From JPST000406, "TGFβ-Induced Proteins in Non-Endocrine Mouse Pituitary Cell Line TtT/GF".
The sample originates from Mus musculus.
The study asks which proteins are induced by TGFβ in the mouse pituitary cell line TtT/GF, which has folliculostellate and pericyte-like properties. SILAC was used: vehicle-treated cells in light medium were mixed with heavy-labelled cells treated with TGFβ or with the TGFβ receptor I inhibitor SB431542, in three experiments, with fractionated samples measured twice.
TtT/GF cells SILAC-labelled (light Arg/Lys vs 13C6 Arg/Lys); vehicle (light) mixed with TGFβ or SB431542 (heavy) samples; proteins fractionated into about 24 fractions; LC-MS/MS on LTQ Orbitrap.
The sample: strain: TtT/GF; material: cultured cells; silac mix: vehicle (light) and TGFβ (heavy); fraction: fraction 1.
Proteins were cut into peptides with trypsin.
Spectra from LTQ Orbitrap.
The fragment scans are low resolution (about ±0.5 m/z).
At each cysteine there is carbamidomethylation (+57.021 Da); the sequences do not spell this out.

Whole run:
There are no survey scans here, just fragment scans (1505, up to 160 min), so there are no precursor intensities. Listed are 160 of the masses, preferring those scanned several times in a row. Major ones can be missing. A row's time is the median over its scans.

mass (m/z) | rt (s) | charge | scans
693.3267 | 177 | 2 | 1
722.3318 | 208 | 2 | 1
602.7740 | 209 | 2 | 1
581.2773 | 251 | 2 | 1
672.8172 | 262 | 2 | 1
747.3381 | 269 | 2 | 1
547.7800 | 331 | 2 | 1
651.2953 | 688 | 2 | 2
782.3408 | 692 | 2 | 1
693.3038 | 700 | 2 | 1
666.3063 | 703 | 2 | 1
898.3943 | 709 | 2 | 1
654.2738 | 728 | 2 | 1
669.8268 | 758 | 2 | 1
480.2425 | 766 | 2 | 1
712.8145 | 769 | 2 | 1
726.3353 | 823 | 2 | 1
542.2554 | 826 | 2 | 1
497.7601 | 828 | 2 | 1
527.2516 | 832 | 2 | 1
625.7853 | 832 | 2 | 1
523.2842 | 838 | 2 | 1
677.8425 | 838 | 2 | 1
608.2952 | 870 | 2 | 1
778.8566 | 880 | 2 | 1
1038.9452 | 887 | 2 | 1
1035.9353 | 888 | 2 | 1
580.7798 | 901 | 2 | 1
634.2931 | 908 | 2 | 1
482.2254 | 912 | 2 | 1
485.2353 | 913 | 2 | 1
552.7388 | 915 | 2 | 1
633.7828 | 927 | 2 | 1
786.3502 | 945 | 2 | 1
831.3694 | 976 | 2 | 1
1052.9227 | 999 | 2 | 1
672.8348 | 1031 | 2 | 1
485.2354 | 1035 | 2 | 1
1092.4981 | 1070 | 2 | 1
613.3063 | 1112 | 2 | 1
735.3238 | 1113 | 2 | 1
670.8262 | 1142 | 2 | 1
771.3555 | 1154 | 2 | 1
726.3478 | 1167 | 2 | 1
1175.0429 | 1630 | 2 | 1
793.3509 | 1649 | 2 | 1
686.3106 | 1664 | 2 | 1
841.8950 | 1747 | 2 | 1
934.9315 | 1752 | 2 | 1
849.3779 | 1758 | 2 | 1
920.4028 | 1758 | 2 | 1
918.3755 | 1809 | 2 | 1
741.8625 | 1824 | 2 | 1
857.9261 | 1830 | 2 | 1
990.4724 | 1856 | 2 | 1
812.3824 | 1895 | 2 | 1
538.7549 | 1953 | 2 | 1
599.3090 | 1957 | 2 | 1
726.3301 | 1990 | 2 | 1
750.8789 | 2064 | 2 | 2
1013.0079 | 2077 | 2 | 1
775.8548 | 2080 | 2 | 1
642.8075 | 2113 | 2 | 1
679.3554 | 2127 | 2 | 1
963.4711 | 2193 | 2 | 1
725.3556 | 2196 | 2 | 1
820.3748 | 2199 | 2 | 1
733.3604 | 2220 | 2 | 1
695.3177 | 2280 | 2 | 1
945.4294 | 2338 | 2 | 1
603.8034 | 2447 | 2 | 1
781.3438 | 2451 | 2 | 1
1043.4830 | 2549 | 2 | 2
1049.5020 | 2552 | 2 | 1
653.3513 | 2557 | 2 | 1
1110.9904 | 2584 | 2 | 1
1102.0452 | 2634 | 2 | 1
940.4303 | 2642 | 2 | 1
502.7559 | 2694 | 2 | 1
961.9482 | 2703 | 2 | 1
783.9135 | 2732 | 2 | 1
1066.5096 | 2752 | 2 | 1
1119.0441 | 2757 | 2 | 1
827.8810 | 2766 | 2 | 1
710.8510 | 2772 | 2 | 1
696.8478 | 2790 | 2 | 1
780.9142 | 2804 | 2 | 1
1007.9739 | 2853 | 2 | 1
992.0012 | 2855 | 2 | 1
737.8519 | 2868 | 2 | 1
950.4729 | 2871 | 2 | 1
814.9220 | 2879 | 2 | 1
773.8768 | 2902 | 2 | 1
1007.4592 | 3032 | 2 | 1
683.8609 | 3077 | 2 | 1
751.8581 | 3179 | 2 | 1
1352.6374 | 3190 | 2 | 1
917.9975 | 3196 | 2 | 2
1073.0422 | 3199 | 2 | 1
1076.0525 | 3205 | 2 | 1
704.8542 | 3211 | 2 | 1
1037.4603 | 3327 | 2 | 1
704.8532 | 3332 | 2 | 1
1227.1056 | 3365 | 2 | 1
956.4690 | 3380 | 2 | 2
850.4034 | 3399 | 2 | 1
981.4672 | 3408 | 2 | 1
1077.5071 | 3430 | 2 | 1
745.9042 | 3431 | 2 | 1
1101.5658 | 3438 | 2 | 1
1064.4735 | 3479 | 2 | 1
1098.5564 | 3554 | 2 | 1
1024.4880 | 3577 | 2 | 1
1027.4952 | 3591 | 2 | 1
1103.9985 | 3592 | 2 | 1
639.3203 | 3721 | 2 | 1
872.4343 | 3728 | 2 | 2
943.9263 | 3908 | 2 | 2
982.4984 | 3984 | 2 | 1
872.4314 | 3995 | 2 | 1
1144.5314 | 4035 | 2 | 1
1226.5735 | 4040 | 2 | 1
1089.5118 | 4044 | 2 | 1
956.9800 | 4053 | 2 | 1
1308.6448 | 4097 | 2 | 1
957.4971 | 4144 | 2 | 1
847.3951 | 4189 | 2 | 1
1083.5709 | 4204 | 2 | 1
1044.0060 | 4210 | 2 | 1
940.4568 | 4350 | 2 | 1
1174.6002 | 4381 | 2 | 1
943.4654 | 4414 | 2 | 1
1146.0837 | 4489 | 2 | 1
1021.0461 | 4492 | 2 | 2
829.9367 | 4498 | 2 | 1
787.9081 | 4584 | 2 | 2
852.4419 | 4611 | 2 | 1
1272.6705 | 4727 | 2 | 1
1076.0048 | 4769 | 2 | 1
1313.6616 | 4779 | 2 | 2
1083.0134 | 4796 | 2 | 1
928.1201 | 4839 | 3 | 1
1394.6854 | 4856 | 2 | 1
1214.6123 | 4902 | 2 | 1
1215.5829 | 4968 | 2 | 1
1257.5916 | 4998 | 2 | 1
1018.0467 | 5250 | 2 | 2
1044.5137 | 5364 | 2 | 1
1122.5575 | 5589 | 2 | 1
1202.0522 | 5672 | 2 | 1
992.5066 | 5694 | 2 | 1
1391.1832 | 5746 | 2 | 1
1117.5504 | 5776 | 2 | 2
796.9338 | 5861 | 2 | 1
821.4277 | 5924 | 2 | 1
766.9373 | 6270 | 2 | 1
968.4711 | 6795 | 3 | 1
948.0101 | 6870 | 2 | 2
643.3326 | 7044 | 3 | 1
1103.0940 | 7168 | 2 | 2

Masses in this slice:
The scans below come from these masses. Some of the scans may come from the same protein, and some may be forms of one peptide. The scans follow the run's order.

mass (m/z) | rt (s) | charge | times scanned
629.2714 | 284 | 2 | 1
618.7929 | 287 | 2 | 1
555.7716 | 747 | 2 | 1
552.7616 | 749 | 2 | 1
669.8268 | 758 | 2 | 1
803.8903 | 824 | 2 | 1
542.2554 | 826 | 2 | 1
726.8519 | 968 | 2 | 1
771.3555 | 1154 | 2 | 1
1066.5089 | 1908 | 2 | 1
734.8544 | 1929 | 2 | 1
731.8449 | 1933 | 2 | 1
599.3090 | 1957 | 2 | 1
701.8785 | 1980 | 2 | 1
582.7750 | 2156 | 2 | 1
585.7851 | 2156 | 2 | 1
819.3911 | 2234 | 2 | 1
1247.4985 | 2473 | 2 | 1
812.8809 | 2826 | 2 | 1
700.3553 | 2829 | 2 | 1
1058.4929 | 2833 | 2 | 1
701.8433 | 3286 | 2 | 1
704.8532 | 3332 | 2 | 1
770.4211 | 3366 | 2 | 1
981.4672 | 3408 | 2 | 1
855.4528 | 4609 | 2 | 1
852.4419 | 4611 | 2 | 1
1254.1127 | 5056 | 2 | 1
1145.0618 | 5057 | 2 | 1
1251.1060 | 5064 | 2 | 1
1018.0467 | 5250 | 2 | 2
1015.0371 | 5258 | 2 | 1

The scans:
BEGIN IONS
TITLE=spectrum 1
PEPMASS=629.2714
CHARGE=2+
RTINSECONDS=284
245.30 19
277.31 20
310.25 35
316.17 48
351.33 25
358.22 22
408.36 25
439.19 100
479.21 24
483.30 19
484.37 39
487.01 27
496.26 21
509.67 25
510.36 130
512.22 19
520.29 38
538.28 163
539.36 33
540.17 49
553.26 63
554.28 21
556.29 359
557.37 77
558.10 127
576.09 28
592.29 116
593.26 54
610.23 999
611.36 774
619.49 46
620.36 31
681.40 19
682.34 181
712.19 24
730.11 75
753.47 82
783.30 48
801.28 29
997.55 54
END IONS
Best hit: EMDEAATAEER(+6.02)
ID confidence: confident, 99%
From: Eukaryotic translation initiation factor 4 gamma 1 (Eif4g1, Q6NZJ6)
Fragment ions: 310.25: y2; 358.22: b3-H2O; 439.19: y3; 510.36: y4; 558.10: b5-H2O; 611.36: y5; 682.34: y6; 753.47: y7; 801.28: b8-H2O; 997.55: y9

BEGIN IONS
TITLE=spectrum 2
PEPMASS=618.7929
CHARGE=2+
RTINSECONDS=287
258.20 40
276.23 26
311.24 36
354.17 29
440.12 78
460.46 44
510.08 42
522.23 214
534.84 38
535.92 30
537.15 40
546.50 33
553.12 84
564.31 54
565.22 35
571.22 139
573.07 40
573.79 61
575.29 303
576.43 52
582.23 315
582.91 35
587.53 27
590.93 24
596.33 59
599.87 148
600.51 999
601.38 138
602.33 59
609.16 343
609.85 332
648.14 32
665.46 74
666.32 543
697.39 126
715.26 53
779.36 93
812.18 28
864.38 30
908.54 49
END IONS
Best hit: EAQELGSPEDR(+6.02)
ID confidence: confident, 99%
From: Rho guanine nucleotide exchange factor 2 (Arhgef2, Q60875)
Fragment ions: 311.24: b3-H2O; 440.12: b4-H2O; 522.23: y4; 553.12: b5-H2O; 571.22: b5; 609.16: y5; 609.85: prec-H2O^2; 666.32: y6; 697.39: b7-H2O; 715.26: b7; 779.36: y7; 908.54: y8

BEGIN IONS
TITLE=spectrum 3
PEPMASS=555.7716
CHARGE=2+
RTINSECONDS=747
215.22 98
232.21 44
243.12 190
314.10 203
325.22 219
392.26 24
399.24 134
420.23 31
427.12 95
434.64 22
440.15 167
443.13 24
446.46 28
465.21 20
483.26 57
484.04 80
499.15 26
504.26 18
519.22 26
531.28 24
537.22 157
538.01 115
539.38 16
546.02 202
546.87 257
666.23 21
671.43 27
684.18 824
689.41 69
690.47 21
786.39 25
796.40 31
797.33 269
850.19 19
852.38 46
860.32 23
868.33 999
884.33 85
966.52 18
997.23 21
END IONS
Best hit: LEAIEDDSGR(+6.02)
ID confidence: confident, 99%
From: Ubiquitin carboxyl-terminal hydrolase 14 (Usp14, Q9JMA1)
Fragment ions: 215.22: a2; 243.12: b2; 314.10: b3; 325.22: y3; 399.24: a4 or y7^2; 427.12: b4; 434.64: y8^2; 440.15: y4; 499.15: y9^2; 537.22: y5-H2O; 546.87: prec-H2O^2; 666.23: y6-H2O; 671.43: b6; 684.18: y6; 786.39: b7; 797.33: y7; 868.33: y8

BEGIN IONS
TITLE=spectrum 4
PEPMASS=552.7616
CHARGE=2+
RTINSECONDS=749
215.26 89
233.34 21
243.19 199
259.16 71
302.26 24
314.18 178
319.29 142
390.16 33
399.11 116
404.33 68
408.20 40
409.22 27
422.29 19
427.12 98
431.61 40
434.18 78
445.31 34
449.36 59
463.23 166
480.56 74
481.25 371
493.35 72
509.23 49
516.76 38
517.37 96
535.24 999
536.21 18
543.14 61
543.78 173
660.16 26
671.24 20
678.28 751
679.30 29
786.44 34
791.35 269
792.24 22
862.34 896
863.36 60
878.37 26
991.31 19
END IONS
Against scan 3, this peptide measures about 6.02 Da lighter. The peaks in common include scan 3's b2, b3, b4, b6 and b7. Moved by the same mass: that scan's y3 to 319.29, y4 to 434.18, y6 to 678.28, y7 to 791.35, y8 to 862.34.
Best hit: LEAIEDDSGR
ID confidence: confident, 99%
From: Ubiquitin carboxyl-terminal hydrolase 14 (Usp14, Q9JMA1)
Fragment ions: 215.26: a2 or y2-NH3; 243.19: b2; 314.18: b3; 319.29: y3; 399.11: a4; 427.12: b4; 431.61: y8^2; 434.18: y4; 543.78: prec-H2O^2; 671.24: b6; 678.28: y6; 679.30: y6 isotope; 786.44: b7; 791.35: y7; 792.24: y7 isotope; 862.34: y8; 863.36: y8 isotope

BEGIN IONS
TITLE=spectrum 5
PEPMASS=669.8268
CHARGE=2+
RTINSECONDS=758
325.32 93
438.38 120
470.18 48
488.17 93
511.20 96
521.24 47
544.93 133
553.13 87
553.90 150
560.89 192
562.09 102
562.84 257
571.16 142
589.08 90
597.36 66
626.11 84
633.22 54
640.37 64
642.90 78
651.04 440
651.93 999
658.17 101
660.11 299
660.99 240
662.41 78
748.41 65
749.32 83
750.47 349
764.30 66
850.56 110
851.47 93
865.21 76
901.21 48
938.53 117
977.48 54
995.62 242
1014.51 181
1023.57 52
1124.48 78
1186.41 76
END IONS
Best hit: DVEGSTSPQIGDK(+6.02)
ID confidence: confident, 99%
From: Cold shock domain-containing protein E1 (Csde1, Q91W50)
Fragment ions: 325.32: y3; 438.38: y4; 470.18: b5-H2O; 488.17: b5; 553.90: y11-H2O^2; 562.84: y11^2; 571.16: b6-H2O; 589.08: b6; 658.17: b7-H2O; 750.47: y7; 901.21: b9; 938.53: y9; 977.48: y10-H2O; 995.62: y10; 1014.51: b10; 1124.48: y11; 1186.41: b12

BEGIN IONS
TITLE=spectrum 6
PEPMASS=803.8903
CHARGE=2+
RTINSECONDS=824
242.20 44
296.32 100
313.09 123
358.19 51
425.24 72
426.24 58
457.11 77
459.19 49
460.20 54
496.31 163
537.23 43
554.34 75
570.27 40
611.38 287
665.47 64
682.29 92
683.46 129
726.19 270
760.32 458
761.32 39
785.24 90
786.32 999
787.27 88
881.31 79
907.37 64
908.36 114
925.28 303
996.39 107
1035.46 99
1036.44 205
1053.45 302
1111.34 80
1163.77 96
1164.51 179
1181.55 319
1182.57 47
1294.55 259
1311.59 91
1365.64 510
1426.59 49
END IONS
Best hit: IQALQQQADDAEDR(+6.02)
ID confidence: confident, 99%
From: Tropomyosin alpha-4 chain (Tpm4, Q6IRU2)
Fragment ions: 242.20: b2; 296.32: y2; 313.09: b3; 425.24: y3; 496.31: y4; 537.23: b5-NH3; 554.34: b5; 611.38: y5; 665.47: b6-NH3; 682.29: b6; 683.46: y12^2; 726.19: y6; 881.31: b8; 907.37: y8-H2O; 908.36: y8-NH3; 925.28: y8; 996.39: b9; 1035.46: y9-H2O; 1036.44: y9-NH3; 1053.45: y9; 1111.34: b10; 1164.51: b11-H2O or y10-NH3; 1181.55: y10; 1294.55: y11; 1311.59: b12; 1365.64: y12; 1426.59: b13

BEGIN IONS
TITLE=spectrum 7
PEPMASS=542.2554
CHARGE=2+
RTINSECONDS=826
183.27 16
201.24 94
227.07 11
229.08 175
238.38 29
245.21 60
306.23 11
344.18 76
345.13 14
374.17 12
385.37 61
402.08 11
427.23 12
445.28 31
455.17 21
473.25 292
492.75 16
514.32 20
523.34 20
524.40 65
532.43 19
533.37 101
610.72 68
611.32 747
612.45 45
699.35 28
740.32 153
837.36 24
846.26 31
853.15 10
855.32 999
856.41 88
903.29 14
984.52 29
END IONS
Best hit: VEDEPEFGR(+6.02)
ID confidence: confident, 99%
From: Nestin (Nes, Q6P5H2)
Fragment ions: 201.24: a2; 229.08: b2; 238.38: y2; 344.18: b3; 385.37: y3; 445.28: a4; 455.17: b4-H2O; 473.25: b4; 514.32: y4; 533.37: prec-H2O^2; 611.32: y5; 612.45: y5 isotope; 699.35: b6; 740.32: y6; 837.36: y7-H2O; 846.26: b7; 855.32: y7; 856.41: y7 isotope; 984.52: y8

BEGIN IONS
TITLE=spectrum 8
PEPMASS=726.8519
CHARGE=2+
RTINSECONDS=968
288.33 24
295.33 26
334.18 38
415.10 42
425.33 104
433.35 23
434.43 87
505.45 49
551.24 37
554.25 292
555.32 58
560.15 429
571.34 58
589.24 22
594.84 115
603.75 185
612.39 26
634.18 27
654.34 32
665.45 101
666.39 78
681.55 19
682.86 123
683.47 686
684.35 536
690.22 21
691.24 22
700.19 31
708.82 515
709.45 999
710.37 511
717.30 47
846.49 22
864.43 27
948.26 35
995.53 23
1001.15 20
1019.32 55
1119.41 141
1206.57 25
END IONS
Best hit: DMSPSAETEAPLAK(+6.02)
ID confidence: probable, 90%
From: Microtubule-associated protein 4 (Map4, P27546)
Fragment ions: 334.18: b3; 434.43: y4; 505.45: y5; 560.15: y11^2; 571.34: b6-H2O; 589.24: b6; 594.84: y12-H2O^2; 603.75: y12^2; 634.18: y6; 690.22: a7; 700.19: b7-H2O; 717.30: y7-H2O; 846.49: y8-H2O; 864.43: y8; 948.26: b9; 1019.32: b10; 1119.41: y11; 1206.57: y12

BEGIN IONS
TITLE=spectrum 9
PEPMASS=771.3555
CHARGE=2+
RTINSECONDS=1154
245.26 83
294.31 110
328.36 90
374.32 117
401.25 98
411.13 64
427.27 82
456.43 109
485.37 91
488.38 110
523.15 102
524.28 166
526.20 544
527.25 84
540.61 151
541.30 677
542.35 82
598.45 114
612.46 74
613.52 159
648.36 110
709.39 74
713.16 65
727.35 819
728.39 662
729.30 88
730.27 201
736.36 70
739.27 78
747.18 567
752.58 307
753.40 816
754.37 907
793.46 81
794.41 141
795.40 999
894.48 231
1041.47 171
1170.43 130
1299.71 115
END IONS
Best hit: NQEEFVPDSDDIK(+6.02)
ID confidence: probable, 90%
From: Inverted formin-2 (Inf2, Q0GNC1)
Fragment ions: 648.36: b5; 730.27: b6-NH3; 747.18: b6; 795.40: y7; 894.48: y8; 1041.47: y9; 1170.43: y10; 1299.71: y11

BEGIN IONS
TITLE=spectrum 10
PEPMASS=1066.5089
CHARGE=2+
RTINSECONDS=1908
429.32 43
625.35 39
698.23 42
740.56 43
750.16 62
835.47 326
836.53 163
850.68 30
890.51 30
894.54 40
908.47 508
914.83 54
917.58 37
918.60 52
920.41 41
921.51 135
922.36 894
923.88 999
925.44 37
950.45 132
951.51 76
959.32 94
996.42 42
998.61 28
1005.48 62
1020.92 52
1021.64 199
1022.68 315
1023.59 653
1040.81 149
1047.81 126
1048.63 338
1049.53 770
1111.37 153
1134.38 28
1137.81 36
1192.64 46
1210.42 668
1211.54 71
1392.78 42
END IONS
Best hit: DVAPPMEEEIVPGNDTTSPK(+6.02)
ID confidence: probable, 90%
From: Microtubule-associated protein 4 (Map4, P27546)
Fragment ions: 750.16: y7-H2O; 914.83: y17-H2O^2; 922.36: y9; 923.88: y17^2; 950.45: y18-H2O^2; 959.32: y18^2; 1021.64: y10; 1111.37: b10; 1134.38: y11; 1192.64: b11-H2O; 1210.42: b11; 1211.54: b11 isotope; 1392.78: y13

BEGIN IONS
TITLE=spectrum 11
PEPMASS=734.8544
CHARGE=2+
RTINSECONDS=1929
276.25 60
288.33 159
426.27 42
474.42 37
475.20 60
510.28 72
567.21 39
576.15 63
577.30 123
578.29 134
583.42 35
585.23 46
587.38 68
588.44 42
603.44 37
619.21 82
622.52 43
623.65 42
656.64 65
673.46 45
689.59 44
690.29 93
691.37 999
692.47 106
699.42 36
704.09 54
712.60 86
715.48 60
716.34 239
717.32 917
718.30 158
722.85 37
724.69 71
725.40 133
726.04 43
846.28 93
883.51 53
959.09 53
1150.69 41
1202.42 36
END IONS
Best hit: IDEVEEMLTNNR(+6.02)
ID confidence: possible, 50%
From: NADH dehydrogenase [ubiquinone] iron-sulfur protein 2, mitochondrial (Ndufs2, Q91WD5), if the peptide is right
Fragment ions: 510.28: y4; 715.48: b6; 726.04: prec-H2O^2; 846.28: b7; 883.51: y7

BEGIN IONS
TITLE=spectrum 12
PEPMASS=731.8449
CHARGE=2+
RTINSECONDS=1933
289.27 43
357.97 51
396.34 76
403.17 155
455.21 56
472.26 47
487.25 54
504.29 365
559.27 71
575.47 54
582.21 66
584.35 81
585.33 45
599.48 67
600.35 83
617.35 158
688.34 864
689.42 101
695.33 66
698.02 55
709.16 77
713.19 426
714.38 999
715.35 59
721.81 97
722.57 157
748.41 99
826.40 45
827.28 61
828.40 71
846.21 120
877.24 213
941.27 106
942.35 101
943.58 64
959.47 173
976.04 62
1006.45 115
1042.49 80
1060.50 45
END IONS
Best hit: IDEVEEMLTNNR
ID confidence: confident, 99%
From: NADH dehydrogenase [ubiquinone] iron-sulfur protein 2, mitochondrial (Ndufs2, Q91WD5)
Fragment ions: 289.27: y2; 403.17: y3; 487.25: y4-NH3; 504.29: y4; 600.35: y5-NH3; 617.35: y5; 715.35: b6; 748.41: y6; 828.40: b7-H2O; 846.21: b7; 959.47: b8; 1006.45: y8; 1042.49: b9-H2O; 1060.50: b9

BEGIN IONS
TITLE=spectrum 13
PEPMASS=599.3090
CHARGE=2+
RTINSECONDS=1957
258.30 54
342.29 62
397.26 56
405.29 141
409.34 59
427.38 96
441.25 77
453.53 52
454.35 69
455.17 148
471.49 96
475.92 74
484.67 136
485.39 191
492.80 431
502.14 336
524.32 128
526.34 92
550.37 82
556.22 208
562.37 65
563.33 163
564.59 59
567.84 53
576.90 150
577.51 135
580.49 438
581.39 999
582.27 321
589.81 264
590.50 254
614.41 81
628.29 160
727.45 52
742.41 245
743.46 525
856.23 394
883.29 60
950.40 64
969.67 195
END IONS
Best hit: IDLLDDSCIK(+6.02)
ID confidence: likely, 75%
From: Ras-related protein Rab-23 (Rab23, P35288), if the peptide is right
Fragment ions: 342.29: b3; 409.34: y3-NH3; 427.38: a4; 455.17: b4; 485.39: y8^2; 590.50: prec-H2O^2; 628.29: y5; 743.46: y6; 856.23: y7; 969.67: y8

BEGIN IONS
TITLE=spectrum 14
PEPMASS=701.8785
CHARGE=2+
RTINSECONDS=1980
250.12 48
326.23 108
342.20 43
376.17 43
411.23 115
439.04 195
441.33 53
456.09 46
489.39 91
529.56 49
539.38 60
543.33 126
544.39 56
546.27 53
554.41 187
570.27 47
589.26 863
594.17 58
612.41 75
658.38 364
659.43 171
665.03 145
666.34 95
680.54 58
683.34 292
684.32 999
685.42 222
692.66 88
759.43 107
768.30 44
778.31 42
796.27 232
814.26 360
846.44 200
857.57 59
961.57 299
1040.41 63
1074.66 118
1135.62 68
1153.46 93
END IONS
Best hit: EAGALDSGIPELPK(+6.02)
ID confidence: confident, 99%
From: Nestin (Nes, Q6P5H2)
Fragment ions: 250.12: y2; 589.26: y5; 683.34: b8-H2O; 684.32: y6-H2O; 685.42: y6-H2O isotope; 692.66: prec-H2O^2; 759.43: y7; 796.27: b9-H2O; 814.26: b9; 846.44: y8; 961.57: y9; 1040.41: b11; 1074.66: y10; 1135.62: b12-H2O; 1153.46: b12

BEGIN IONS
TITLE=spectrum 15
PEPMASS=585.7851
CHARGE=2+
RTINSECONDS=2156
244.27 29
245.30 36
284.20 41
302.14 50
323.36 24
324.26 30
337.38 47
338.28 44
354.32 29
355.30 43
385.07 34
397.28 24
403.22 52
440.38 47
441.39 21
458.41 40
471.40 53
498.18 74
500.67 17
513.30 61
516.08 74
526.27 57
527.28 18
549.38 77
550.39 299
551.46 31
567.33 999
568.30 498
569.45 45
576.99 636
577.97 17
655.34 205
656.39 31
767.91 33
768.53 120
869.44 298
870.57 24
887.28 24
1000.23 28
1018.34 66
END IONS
Best hit: DGETLEELMK(+6.02)
ID confidence: confident, 99%
From: Plastin-3 (Pls3, Q99K51)
Fragment ions: 284.20: y2; 302.14: b3; 385.07: b4-H2O; 397.28: y3; 403.22: b4; 498.18: b5-H2O; 516.08: b5; 526.27: y4; 527.28: y4 isotope; 576.99: prec-H2O^2; 655.34: y5; 656.39: y5 isotope; 768.53: y6; 869.44: y7; 870.57: y7 isotope; 887.28: b8; 1018.34: b9

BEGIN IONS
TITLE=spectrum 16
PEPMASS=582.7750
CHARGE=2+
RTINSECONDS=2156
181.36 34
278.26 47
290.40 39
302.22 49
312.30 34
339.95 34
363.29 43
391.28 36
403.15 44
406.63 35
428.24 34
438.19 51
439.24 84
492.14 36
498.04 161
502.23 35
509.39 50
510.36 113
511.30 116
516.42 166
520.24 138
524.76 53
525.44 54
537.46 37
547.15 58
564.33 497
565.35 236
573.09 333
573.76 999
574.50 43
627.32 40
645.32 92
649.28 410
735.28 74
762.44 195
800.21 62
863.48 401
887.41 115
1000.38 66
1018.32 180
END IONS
Against scan 15, the neutral mass is about 6.02 Da lighter. Shared peaks include that scan's b3, b4, b8 and b9. Moved by the same mass: scan 15's y2 to 278.26, y3 to 391.28, y4 to 520.24, y5 to 649.28, y6 to 762.44.
Best hit: DGETLEELMK
ID confidence: confident, 99%
From: Plastin-3 (Pls3, Q99K51)
Fragment ions: 278.26: y2; 302.22: b3; 391.28: y3; 403.15: b4; 502.23: y4-H2O; 516.42: b5 or y9-H2O^2; 520.24: y4; 525.44: y9^2; 573.76: prec-H2O^2; 627.32: b6-H2O; 645.32: b6; 649.28: y5; 762.44: y6; 863.48: y7; 887.41: b8; 1000.38: b9-H2O; 1018.32: b9

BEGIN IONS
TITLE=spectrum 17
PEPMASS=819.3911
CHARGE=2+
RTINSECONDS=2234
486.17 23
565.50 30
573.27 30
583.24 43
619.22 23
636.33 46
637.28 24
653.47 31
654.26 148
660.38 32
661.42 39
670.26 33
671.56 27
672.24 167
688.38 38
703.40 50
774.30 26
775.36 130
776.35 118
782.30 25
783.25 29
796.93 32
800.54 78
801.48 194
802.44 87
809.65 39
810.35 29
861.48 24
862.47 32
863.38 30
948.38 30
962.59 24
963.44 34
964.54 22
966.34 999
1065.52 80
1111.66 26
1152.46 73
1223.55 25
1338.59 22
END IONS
Best hit: GEIDASVPEMEADLR(+6.02)
ID confidence: probable, 90%
From: AHNAK nucleoprotein (Ahnak, E9Q616)
Fragment ions: 486.17: b5; 573.27: b6; 654.26: b7-H2O; 672.24: b7; 810.35: prec-H2O^2; 948.38: y8-H2O; 966.34: y8; 1065.52: y9; 1152.46: y10; 1223.55: y11; 1338.59: y12

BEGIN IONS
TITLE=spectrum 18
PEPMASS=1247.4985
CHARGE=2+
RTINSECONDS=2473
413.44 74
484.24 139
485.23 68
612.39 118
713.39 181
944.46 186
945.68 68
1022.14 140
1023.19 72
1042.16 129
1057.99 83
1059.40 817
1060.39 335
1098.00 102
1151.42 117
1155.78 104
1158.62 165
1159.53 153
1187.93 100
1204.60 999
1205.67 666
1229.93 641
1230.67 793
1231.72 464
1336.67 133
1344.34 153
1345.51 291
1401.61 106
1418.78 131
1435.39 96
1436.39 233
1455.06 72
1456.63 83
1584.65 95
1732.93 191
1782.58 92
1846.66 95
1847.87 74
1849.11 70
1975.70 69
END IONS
Best hit: NADMSEDMQQDAVDCATQAMEK(+6.02)
ID confidence: confident, 99%
From: Dynein light chain 2, cytoplasmic (Dynll2, Q9D0M5)
Fragment ions: 413.44: y3; 484.24: y4; 612.39: y5; 713.39: y6; 944.46: y8; 1022.14: b9; 1023.19: b9 isotope; 1059.40: y9; 1060.39: y9 isotope; 1158.62: y10; 1159.53: y10 isotope; 1229.93: y11; 1336.67: b12; 1344.34: y12; 1435.39: b13; 1846.66: y16; 1975.70: y17

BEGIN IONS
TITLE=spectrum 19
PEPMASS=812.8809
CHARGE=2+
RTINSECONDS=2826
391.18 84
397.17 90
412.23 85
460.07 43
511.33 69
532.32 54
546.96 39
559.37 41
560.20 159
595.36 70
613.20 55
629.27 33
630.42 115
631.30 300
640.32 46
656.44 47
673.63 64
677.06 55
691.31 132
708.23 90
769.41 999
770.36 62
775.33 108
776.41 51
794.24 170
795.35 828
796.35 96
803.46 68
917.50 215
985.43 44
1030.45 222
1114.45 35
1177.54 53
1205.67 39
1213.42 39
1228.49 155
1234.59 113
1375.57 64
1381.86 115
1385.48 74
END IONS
Best hit: DQFGFINYEVGDSK(+6.02)
ID confidence: confident, 99%
From: Cold shock domain-containing protein E1 (Csde1, Q91W50)
Fragment ions: 391.18: b3; 412.23: y4; 511.33: y5; 595.36: b5; 640.32: y6; 691.31: b6-NH3 or y12^2; 708.23: b6; 803.46: y7; 917.50: y8; 985.43: b8; 1030.45: y9; 1114.45: b9; 1177.54: y10; 1213.42: b10; 1234.59: y11; 1381.86: y12; 1385.48: b12

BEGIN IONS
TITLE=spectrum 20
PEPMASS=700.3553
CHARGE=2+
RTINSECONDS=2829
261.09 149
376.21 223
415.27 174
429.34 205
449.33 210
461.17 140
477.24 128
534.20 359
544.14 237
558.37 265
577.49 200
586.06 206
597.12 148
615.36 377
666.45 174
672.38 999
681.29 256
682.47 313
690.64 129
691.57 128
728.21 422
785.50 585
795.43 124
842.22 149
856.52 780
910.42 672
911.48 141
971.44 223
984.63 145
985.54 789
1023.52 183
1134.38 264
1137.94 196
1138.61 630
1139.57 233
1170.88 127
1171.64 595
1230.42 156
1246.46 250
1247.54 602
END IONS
Best hit: DLGEEALNEYLK(+6.02)
ID confidence: confident, 99%
From: Mitochondrial 10-formyltetrahydrofolate dehydrogenase (Aldh1l2, Q8K009)
Fragment ions: 415.27: b4; 429.34: y3; 544.14: b5; 558.37: y4; 577.49: y10-H2O^2; 615.36: b6; 672.38: y5; 728.21: b7; 785.50: y6; 856.52: y7; 971.44: b9; 985.54: y8; 1134.38: b10; 1171.64: y10; 1247.54: b11

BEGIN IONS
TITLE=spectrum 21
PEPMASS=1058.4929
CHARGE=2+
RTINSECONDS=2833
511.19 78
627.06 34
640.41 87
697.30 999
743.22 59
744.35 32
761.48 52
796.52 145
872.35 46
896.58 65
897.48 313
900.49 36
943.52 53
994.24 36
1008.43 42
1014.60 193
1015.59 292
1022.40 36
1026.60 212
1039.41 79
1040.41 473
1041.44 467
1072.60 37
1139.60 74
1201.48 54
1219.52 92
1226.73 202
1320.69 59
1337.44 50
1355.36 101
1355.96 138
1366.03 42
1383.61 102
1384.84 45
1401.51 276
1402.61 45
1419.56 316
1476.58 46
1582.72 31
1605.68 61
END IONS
Best hit: SSETENIESLETVGECLGR(+6.02)
ID confidence: confident, 99%
From: Nestin (Nes, Q6P5H2)
Fragment ions: 511.19: y4; 640.41: y5; 697.30: y6; 743.22: b7-H2O; 761.48: b7; 796.52: y7; 872.35: b8-H2O; 897.48: y8; 1008.43: y9-H2O; 1026.60: y9; 1072.60: b10-H2O; 1139.60: y10; 1201.48: b11-H2O; 1219.52: b11; 1226.73: y11; 1320.69: b12; 1355.96: y12; 1401.51: b13-H2O; 1419.56: b13; 1476.58: b14; 1582.72: y14; 1605.68: b15

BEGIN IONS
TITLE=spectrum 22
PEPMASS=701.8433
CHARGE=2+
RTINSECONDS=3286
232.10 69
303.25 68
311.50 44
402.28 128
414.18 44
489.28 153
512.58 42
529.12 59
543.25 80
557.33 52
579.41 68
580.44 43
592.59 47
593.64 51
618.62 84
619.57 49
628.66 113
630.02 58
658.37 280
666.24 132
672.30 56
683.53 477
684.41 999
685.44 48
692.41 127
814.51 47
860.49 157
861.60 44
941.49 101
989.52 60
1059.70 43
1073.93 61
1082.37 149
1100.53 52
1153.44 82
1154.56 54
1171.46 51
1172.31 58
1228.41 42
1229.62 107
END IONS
Best hit: DNLAEELESVAGR
ID confidence: confident, 99%
From: Nestin (Nes, Q6P5H2)
Fragment ions: 232.10: y2; 303.25: y3; 402.28: y4; 414.18: b4; 489.28: y5; 543.25: b5; 672.30: b6; 860.49: y8; 861.60: y8 isotope; 989.52: y9; 1100.53: b10; 1153.44: b11-H2O; 1171.46: b11

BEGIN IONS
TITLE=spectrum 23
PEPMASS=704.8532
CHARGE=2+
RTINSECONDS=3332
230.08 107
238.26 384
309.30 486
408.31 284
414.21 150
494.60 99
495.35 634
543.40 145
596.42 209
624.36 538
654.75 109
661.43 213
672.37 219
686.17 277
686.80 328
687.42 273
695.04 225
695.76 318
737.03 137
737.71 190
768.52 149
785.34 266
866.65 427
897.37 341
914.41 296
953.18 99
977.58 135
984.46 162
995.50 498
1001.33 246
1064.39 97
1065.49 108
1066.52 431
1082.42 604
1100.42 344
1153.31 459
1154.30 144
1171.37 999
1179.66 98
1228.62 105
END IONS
Compared with scan 22, this peptide measures about 6.02 Da heavier. Shared peaks include scan 22's b4, b5, b6, b10 and b11. Moved by the same mass: that scan's y2 to 238.26, y3 to 309.30, y4 to 408.31, y5 to 495.35, y8 to 866.65.
Best hit: DNLAEELESVAGR(+6.02)
ID confidence: confident, 99%
From: Nestin (Nes, Q6P5H2)
Fragment ions: 230.08: b2; 238.26: y2; 309.30: y3; 408.31: y4; 414.21: b4; 495.35: y5; 543.40: b5; 624.36: y6; 672.37: b6; 695.76: prec-H2O^2; 785.34: b7; 866.65: y8; 897.37: b8-NH3; 914.41: b8; 977.58: y9-H2O; 984.46: b9-NH3; 995.50: y9; 1001.33: b9; 1066.52: y10; 1082.42: b10-H2O; 1100.42: b10; 1171.37: b11; 1179.66: y11; 1228.62: b12

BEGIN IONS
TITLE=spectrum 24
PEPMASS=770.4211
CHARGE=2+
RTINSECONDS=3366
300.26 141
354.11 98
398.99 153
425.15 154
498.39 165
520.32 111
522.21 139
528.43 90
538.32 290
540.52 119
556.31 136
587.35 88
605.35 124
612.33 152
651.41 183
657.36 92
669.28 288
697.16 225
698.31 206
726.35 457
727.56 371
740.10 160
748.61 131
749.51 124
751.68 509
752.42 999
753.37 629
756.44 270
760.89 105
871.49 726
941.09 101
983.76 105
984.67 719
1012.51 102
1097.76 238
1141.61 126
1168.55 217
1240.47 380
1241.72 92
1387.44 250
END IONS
Best hit: EELALLDGSNVVFK(+6.02)
ID confidence: confident, 99%
From: Prefoldin subunit 6 (Pfdn6, Q03958)
Fragment ions: 300.26: y2; 354.11: b3-H2O; 425.15: b4-H2O; 498.39: y4; 528.43: a5; 538.32: b5-H2O; 540.52: y10-H2O^2; 556.31: b5; 612.33: y5; 651.41: b6-H2O; 669.28: b6; 756.44: y7; 871.49: y8; 984.67: y9; 1097.76: y10; 1141.61: b11; 1168.55: y11; 1240.47: b12

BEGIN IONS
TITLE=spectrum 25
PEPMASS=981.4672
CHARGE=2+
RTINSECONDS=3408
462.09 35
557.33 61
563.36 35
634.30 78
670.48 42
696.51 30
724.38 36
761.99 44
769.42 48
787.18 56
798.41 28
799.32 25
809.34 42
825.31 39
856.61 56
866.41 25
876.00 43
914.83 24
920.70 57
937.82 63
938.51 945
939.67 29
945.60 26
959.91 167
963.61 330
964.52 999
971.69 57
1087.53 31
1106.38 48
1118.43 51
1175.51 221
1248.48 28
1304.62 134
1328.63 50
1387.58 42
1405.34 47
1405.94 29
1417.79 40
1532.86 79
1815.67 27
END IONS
Best hit: SNDIDLEGFDSVISSTEK(+6.02)
ID confidence: confident, 99%
From: SH3 domain-containing kinase-binding protein 1 (Sh3kbp1, Q8R550)
Fragment ions: 557.33: y5; 670.48: y6; 787.18: b7; 856.61: y8; 971.69: y9; 1106.38: b10; 1118.43: y10; 1175.51: y11 or b11-H2O; 1304.62: y12; 1387.58: b13-H2O; 1417.79: y13; 1532.86: y14

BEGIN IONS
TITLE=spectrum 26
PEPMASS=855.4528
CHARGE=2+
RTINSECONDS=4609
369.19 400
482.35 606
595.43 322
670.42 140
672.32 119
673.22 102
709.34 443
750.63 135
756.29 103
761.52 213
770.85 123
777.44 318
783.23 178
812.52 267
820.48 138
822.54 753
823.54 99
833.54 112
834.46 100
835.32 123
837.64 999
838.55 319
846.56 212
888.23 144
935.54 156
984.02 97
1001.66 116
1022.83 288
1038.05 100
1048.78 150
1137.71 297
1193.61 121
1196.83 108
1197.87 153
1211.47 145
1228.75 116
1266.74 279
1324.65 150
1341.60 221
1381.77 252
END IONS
Best hit: GLGTDEDSILNLLTSR(+6.02)
ID confidence: confident, 99%
From: Annexin A5 (Anxa5, P48036)
Fragment ions: 369.19: y3; 482.35: y4; 595.43: y5; 670.42: b7-H2O; 709.34: y6; 761.52: y14-H2O^2; 822.54: y7; 823.54: y7 isotope; 846.56: prec-H2O^2; 935.54: y8; 1001.66: b10; 1137.71: y10; 1228.75: b12; 1266.74: y11; 1324.65: b13-NH3; 1341.60: b13; 1381.77: y12

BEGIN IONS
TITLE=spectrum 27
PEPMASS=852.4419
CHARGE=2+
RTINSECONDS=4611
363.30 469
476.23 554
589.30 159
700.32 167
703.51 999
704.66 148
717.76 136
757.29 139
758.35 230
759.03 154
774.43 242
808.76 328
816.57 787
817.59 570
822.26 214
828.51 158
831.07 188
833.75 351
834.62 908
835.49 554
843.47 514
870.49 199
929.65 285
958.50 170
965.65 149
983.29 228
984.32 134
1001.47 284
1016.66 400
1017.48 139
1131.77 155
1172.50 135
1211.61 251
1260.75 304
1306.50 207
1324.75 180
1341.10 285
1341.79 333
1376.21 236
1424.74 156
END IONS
Compared with scan 26, the neutral mass is about 6.02 Da lighter. Shared peaks include that scan's b10 and b13. Moved by the same mass: that scan's y3 to 363.30, y4 to 476.23, y5 to 589.30, y6 to 703.51, y7 to 816.57.
Best hit: GLGTDEDSILNLLTSR
ID confidence: confident, 99%
From: Annexin A5 (Anxa5, P48036)
Fragment ions: 363.30: y3; 476.23: y4; 589.30: y5; 703.51: y6; 704.66: y6 isotope; 757.29: b8-H2O; 758.35: b8-NH3 or y14-H2O^2; 816.57: y7; 843.47: prec-H2O^2; 870.49: b9-H2O; 929.65: y8; 1001.47: b10; 1016.66: y9; 1017.48: y9 isotope; 1131.77: y10; 1211.61: b12-NH3; 1260.75: y11; 1324.75: b13-NH3; 1341.79: b13; 1424.74: b14-H2O

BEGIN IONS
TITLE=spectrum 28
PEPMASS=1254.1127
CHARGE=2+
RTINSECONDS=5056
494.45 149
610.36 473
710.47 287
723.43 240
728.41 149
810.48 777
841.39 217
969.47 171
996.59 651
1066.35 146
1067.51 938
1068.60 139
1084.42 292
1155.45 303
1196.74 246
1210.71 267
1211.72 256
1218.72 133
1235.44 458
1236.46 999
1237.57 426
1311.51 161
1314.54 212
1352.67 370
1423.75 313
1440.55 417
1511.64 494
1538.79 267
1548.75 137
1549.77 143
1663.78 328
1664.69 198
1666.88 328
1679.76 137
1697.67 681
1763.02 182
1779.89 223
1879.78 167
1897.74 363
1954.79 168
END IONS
Best hit: AVEEGELLQDAVGEAWSLGSSEPK(+6.02)
ID confidence: confident, 99%
From: Nestin (Nes, Q6P5H2)
Fragment ions: 610.36: y6; 710.47: b7-H2O; 723.43: y7; 728.41: b7; 810.48: y8; 841.39: b8; 969.47: b9; 996.59: y9; 1066.35: b10-H2O; 1067.51: y10; 1068.60: y10 isotope; 1084.42: b10; 1155.45: b11; 1196.74: y11; 1218.72: y23^2; 1311.51: b13; 1352.67: y13; 1423.75: y14; 1440.55: b14; 1511.64: b15; 1538.79: y15; 1666.88: y16; 1679.76: b16-H2O; 1697.67: b16; 1779.89: y17; 1879.78: b18-H2O; 1897.74: b18; 1954.79: b19

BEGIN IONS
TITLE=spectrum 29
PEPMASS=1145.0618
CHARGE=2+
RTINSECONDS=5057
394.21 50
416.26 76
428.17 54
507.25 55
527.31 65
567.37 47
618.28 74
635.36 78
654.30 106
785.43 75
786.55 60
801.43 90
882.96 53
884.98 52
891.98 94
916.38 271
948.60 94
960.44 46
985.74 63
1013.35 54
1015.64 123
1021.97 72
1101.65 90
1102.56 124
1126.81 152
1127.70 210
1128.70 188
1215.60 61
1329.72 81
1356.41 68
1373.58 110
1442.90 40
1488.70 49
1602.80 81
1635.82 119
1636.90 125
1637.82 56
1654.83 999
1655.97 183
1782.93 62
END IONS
Best hit: DMFLQPDLNSLVDFSTANQK(+6.02)
ID confidence: confident, 99%
From: Myb-binding protein 1A (Mybbp1a, Q7TPV4)
Fragment ions: 394.21: b3; 507.25: b4; 567.37: y5; 618.28: b5-NH3; 635.36: b5; 654.30: y6; 801.43: y7; 882.96: y16-H2O^2; 891.98: y16^2; 916.38: y8; 948.60: y17^2; 960.44: b8; 1015.64: y9; 1021.97: y18^2; 1215.60: y11; 1329.72: y12; 1373.58: b12; 1442.90: y13; 1488.70: b13; 1635.82: b14; 1636.90: b14 isotope; 1654.83: y15; 1655.97: y15 isotope; 1782.93: y16

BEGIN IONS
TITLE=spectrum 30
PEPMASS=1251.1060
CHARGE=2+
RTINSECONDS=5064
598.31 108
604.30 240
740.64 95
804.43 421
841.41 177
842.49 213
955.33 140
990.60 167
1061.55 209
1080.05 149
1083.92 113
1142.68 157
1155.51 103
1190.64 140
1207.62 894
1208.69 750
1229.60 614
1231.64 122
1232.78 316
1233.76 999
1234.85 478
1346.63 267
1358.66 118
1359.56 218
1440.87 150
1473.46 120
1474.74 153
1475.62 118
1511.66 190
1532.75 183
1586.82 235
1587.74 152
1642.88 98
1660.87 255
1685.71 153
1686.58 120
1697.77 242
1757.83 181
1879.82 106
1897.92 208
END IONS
Against scan 28, the neutral mass is about 6.01 Da lighter. Recurring here: that scan's b8, b11, b15, b16 and b18. Moved by the same mass: scan 28's y6 to 604.30, y8 to 804.43, y9 to 990.60, y10 to 1061.55, y11 to 1190.64.
Best hit: AVEEGELLQDAVGEAWSLGSSEPK
ID confidence: probable, 90%
From: Nestin (Nes, Q6P5H2)
Fragment ions: 604.30: y6; 804.43: y8; 841.41: b8; 990.60: y9; 1061.55: y10; 1155.51: b11; 1190.64: y11; 1229.60: y12-H2O; 1346.63: y13; 1511.66: b15; 1532.75: y15; 1660.87: y16; 1697.77: b16; 1879.82: b18-H2O; 1897.92: b18

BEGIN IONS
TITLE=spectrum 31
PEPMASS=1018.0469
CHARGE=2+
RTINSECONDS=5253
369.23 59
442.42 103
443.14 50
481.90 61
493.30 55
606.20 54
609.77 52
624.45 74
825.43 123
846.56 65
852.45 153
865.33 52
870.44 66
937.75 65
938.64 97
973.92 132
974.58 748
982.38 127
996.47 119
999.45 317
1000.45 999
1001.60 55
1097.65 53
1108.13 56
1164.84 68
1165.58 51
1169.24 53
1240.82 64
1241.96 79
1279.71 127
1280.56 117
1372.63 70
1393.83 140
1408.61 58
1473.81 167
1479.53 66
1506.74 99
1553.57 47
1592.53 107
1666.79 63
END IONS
Best hit: ELGQTLIDGGILDDIISEK(+6.02)
ID confidence: confident, 99%
From: Utrophin (Utrn, E9Q6R7)
Fragment ions: 369.23: y3; 624.45: b6-H2O; 825.43: y7; 852.45: b8-H2O; 870.44: b8; 938.64: y8; 1097.65: b11; 1165.58: y11; 1393.83: y13; 1506.74: y14; 1553.57: b15; 1666.79: b16

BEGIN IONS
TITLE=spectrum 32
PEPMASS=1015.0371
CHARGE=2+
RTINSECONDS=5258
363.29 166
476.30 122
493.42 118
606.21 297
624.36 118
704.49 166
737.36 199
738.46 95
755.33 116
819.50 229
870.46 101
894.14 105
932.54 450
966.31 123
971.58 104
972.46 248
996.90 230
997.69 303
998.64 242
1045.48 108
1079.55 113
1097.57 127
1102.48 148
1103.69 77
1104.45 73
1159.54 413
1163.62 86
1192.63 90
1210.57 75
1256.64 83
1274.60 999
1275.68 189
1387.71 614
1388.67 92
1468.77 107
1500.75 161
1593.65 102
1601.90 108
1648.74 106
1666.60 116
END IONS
Relative to scan 31, the neutral mass is about 6.02 Da lighter. Shared peaks include scan 31's b8 and b11. Moved by the same mass: that scan's y3 to 363.29, y7 to 819.50, y8 to 932.54, y11 to 1159.54, y13 to 1387.71.
Best hit: ELGQTLIDGGILDDIISEK
ID confidence: confident, 99%
From: Utrophin (Utrn, E9Q6R7)
Fragment ions: 363.29: y3; 476.30: y4; 624.36: b6-H2O; 704.49: y6; 737.36: b7-H2O; 755.33: b7; 819.50: y7; 870.46: b8; 894.14: y17^2; 932.54: y8; 1045.48: y9; 1079.55: b11-H2O; 1097.57: b11; 1102.48: y10; 1159.54: y11; 1192.63: b12-H2O; 1210.57: b12; 1256.64: y12-H2O; 1274.60: y12; 1275.68: y12 isotope; 1387.71: y13; 1388.67: y13 isotope; 1500.75: y14; 1601.90: y15; 1648.74: b16-H2O

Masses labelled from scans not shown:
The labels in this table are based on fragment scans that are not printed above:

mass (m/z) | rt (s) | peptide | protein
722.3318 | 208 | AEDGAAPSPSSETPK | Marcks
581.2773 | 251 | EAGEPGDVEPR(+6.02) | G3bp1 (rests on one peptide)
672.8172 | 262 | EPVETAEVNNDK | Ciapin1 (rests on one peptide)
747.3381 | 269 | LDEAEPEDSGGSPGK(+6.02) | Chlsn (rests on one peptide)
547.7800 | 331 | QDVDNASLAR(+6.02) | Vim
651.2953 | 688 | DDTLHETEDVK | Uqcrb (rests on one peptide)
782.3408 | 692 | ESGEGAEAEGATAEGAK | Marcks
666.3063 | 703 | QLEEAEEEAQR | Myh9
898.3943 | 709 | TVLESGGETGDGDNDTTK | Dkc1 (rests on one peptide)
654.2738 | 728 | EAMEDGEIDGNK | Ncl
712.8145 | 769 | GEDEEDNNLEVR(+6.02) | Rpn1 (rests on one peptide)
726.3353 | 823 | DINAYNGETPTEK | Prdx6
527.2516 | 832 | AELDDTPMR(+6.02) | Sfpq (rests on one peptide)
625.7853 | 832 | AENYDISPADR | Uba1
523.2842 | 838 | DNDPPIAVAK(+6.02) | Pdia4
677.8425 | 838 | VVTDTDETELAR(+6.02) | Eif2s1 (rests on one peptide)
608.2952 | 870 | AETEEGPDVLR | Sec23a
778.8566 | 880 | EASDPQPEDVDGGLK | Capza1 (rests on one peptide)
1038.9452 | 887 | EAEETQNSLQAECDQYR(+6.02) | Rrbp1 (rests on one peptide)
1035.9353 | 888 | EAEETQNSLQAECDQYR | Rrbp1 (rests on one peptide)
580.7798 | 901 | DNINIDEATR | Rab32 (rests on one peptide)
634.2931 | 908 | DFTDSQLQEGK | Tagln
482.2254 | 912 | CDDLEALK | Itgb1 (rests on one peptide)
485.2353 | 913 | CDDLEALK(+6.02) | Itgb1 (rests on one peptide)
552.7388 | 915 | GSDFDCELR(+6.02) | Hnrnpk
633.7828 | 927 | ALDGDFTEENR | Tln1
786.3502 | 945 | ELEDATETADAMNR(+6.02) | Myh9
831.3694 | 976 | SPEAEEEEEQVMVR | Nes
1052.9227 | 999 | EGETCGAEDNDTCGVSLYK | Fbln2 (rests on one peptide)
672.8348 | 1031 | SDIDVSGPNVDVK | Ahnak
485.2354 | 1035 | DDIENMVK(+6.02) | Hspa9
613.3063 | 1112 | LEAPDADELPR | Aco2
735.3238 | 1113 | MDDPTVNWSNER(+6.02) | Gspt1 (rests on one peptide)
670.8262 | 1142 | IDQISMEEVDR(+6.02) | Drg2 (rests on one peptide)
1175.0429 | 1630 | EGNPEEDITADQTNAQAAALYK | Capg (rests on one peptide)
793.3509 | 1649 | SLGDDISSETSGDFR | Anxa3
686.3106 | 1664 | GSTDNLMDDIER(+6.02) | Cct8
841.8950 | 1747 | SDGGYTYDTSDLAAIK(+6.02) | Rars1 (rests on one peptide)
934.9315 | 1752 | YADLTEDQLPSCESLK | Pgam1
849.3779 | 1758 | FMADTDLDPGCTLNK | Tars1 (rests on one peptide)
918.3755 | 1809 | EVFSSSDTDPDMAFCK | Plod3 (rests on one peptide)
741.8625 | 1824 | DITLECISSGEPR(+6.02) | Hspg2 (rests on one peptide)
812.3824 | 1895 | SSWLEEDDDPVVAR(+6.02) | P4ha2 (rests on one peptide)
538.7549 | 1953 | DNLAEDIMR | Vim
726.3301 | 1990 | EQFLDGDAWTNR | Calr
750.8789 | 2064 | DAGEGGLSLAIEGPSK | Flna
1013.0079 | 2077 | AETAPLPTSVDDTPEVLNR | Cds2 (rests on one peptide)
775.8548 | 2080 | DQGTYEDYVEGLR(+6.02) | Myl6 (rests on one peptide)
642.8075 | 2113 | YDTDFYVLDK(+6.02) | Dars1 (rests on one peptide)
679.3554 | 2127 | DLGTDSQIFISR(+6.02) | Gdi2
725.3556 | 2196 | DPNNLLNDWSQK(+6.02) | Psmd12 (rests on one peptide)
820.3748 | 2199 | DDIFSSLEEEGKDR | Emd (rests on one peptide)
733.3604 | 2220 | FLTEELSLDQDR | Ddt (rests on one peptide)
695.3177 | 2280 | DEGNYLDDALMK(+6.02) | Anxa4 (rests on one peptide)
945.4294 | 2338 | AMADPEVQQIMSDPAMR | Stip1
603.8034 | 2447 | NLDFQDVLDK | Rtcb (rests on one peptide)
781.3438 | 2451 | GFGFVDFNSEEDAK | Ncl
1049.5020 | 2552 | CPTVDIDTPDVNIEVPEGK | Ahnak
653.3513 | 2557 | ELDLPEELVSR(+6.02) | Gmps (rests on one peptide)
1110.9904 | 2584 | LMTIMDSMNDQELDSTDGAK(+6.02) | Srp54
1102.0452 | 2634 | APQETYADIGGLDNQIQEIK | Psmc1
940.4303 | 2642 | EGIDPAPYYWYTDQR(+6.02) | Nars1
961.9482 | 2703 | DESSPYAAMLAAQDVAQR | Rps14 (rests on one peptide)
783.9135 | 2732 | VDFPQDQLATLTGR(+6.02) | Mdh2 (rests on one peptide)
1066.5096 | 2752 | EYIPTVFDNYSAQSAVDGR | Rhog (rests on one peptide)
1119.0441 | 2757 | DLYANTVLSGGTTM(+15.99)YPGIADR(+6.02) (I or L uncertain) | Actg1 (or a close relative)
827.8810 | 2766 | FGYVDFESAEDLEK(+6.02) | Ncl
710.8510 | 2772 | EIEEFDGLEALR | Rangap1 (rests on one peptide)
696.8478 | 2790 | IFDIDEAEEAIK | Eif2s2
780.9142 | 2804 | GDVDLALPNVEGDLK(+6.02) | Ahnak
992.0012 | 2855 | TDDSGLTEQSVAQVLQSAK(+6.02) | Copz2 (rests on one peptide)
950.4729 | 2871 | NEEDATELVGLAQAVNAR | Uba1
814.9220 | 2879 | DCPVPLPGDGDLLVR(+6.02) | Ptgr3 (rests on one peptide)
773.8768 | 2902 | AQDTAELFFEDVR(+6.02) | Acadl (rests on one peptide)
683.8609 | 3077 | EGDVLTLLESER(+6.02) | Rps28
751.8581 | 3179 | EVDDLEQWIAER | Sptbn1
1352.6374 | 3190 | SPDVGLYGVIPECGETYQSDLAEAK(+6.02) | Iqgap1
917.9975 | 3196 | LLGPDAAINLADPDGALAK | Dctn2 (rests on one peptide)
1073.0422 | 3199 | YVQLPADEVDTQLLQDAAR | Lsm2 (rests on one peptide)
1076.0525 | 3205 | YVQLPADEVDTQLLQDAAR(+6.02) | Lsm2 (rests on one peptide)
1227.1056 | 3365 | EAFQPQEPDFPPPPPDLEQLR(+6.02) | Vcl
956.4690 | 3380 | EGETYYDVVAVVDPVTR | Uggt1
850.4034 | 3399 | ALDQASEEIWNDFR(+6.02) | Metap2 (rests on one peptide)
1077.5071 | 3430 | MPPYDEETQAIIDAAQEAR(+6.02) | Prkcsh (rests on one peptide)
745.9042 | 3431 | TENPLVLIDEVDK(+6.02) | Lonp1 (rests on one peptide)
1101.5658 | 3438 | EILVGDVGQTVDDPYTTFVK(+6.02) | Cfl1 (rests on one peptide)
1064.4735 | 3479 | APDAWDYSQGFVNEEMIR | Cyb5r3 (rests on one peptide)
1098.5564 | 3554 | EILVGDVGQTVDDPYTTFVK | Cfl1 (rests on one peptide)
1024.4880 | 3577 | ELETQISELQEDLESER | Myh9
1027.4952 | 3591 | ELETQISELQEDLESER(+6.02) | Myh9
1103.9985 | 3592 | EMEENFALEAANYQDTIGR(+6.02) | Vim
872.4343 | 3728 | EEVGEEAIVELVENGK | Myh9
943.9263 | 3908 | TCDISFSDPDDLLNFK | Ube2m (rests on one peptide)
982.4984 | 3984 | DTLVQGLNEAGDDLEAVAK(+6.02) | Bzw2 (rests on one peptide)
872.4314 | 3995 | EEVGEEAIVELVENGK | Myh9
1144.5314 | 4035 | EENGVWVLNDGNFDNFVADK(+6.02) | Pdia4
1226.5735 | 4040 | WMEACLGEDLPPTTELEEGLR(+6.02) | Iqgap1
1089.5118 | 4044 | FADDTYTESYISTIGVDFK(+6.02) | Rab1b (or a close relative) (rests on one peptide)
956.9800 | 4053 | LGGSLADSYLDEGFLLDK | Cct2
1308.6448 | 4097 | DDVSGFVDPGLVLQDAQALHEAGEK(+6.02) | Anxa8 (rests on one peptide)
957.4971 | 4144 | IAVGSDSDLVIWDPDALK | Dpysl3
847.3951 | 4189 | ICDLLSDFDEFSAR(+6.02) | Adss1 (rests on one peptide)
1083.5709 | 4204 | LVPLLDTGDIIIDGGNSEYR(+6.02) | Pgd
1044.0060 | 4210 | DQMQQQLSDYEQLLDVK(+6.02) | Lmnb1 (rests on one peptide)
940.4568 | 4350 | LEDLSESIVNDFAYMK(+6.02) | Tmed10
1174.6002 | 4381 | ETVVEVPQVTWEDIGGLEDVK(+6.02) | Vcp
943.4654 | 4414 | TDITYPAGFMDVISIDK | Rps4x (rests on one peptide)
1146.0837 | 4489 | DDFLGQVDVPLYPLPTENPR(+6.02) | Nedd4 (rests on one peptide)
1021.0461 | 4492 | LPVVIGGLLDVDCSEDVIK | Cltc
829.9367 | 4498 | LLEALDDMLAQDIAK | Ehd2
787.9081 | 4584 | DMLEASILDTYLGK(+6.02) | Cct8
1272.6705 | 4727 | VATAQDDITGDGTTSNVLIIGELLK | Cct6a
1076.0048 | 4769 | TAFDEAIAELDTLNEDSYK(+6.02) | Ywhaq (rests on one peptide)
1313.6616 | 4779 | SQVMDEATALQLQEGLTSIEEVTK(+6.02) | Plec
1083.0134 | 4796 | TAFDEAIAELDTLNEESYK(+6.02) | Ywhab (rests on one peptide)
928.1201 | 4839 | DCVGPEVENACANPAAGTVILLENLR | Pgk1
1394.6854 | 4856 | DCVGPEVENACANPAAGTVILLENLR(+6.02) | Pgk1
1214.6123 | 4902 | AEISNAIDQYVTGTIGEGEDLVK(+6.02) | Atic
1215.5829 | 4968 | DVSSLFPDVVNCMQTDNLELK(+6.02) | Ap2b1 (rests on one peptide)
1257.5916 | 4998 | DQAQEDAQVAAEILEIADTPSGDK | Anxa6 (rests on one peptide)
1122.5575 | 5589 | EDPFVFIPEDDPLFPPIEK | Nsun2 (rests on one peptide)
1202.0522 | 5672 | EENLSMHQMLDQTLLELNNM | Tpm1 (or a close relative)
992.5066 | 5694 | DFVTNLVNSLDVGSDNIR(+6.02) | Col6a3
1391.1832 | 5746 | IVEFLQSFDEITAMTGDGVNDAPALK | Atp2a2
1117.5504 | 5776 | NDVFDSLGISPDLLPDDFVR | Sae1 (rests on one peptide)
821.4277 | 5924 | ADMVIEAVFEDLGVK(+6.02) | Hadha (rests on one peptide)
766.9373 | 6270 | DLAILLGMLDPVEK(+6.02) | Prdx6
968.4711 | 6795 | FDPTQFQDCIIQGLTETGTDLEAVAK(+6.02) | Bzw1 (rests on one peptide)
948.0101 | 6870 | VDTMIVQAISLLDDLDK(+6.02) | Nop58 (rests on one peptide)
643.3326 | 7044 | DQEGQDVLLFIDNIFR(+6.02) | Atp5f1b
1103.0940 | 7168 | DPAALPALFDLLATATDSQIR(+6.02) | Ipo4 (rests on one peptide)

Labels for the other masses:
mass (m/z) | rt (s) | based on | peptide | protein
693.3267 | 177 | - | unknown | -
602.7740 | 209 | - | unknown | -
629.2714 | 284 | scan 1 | EMDEAATAEER(+6.02) | Eif4g1
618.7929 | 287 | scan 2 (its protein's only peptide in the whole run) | EAQELGSPEDR(+6.02) | Arhgef2 (rests on one peptide)
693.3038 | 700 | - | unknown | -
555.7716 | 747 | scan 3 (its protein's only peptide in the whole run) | LEAIEDDSGR(+6.02) | Usp14 (rests on one peptide)
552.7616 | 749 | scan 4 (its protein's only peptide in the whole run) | LEAIEDDSGR | Usp14 (rests on one peptide)
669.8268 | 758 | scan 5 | DVEGSTSPQIGDK(+6.02) | Csde1
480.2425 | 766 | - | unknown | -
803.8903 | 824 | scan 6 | IQALQQQADDAEDR(+6.02) | Tpm4
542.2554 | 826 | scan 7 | VEDEPEFGR(+6.02) | Nes
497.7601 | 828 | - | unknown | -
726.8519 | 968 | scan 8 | DMSPSAETEAPLAK(+6.02) | Map4
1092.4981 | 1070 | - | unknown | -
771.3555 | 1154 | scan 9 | NQEEFVPDSDDIK(+6.02) | Inf2
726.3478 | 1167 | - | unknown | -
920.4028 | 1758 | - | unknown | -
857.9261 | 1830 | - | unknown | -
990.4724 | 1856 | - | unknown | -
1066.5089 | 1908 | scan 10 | DVAPPMEEEIVPGNDTTSPK(+6.02) | Map4
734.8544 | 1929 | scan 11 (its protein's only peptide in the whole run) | IDEVEEMLTNNR(+6.02) (uncertain) | Ndufs2, if the peptide is right (rests on one peptide)
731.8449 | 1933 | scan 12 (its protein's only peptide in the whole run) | IDEVEEMLTNNR | Ndufs2 (rests on one peptide)
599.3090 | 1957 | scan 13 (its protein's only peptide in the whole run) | IDLLDDSCIK(+6.02) (uncertain) | Rab23, if the peptide is right (rests on one peptide)
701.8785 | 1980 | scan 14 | EAGALDSGIPELPK(+6.02) | Nes
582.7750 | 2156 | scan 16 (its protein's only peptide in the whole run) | DGETLEELMK | Pls3 (rests on one peptide)
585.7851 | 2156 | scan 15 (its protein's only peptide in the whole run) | DGETLEELMK(+6.02) | Pls3 (rests on one peptide)
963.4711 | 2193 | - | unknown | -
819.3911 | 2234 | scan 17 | GEIDASVPEMEADLR(+6.02) | Ahnak
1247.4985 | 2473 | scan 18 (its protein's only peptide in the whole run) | NADMSEDMQQDAVDCATQAMEK(+6.02) | Dynll2 (rests on one peptide)
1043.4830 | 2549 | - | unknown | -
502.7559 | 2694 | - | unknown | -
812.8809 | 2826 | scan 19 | DQFGFINYEVGDSK(+6.02) | Csde1
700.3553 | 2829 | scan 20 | DLGEEALNEYLK(+6.02) | Aldh1l2
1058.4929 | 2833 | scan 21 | SSETENIESLETVGECLGR(+6.02) | Nes
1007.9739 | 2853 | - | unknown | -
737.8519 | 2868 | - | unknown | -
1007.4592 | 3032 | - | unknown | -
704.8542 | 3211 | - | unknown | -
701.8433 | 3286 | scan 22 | DNLAEELESVAGR | Nes
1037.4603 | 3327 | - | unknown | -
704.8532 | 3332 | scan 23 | DNLAEELESVAGR(+6.02) | Nes
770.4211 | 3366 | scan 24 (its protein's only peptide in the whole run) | EELALLDGSNVVFK(+6.02) | Pfdn6 (rests on one peptide)
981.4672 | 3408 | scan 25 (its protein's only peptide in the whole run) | SNDIDLEGFDSVISSTEK(+6.02) | Sh3kbp1 (rests on one peptide)
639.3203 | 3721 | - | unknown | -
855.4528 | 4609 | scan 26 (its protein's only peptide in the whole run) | GLGTDEDSILNLLTSR(+6.02) | Anxa5 (rests on one peptide)
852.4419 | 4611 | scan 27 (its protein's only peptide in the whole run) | GLGTDEDSILNLLTSR | Anxa5 (rests on one peptide)
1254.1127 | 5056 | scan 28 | AVEEGELLQDAVGEAWSLGSSEPK(+6.02) | Nes
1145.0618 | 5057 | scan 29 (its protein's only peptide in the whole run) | DMFLQPDLNSLVDFSTANQK(+6.02) | Mybbp1a (rests on one peptide)
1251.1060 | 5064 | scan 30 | AVEEGELLQDAVGEAWSLGSSEPK | Nes
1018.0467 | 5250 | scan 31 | ELGQTLIDGGILDDIISEK(+6.02) | Utrn
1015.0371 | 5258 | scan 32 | ELGQTLIDGGILDDIISEK | Utrn
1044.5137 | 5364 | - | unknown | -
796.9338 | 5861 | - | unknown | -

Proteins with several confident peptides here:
- Scans 5 and 19: 2 peptides of Cold shock domain-containing protein E1 (Csde1, Q91W50). These scans cover residues 476-488 and 683-696 of its 798 residues.
- Scans 7, 14, 21, 22, 23, 28 and 30: 5 peptides of Nestin (Nes, Q6P5H2). These scans cover residues 82-94, 1106-1124, 1271-1294, 1403-1416 and 1516-1524 of its 1864 residues.
- Scans 8 and 10: 2 peptides of Microtubule-associated protein 4 (Map4, P27546). These scans cover residues 328-347 and 515-528 of its 1125 residues.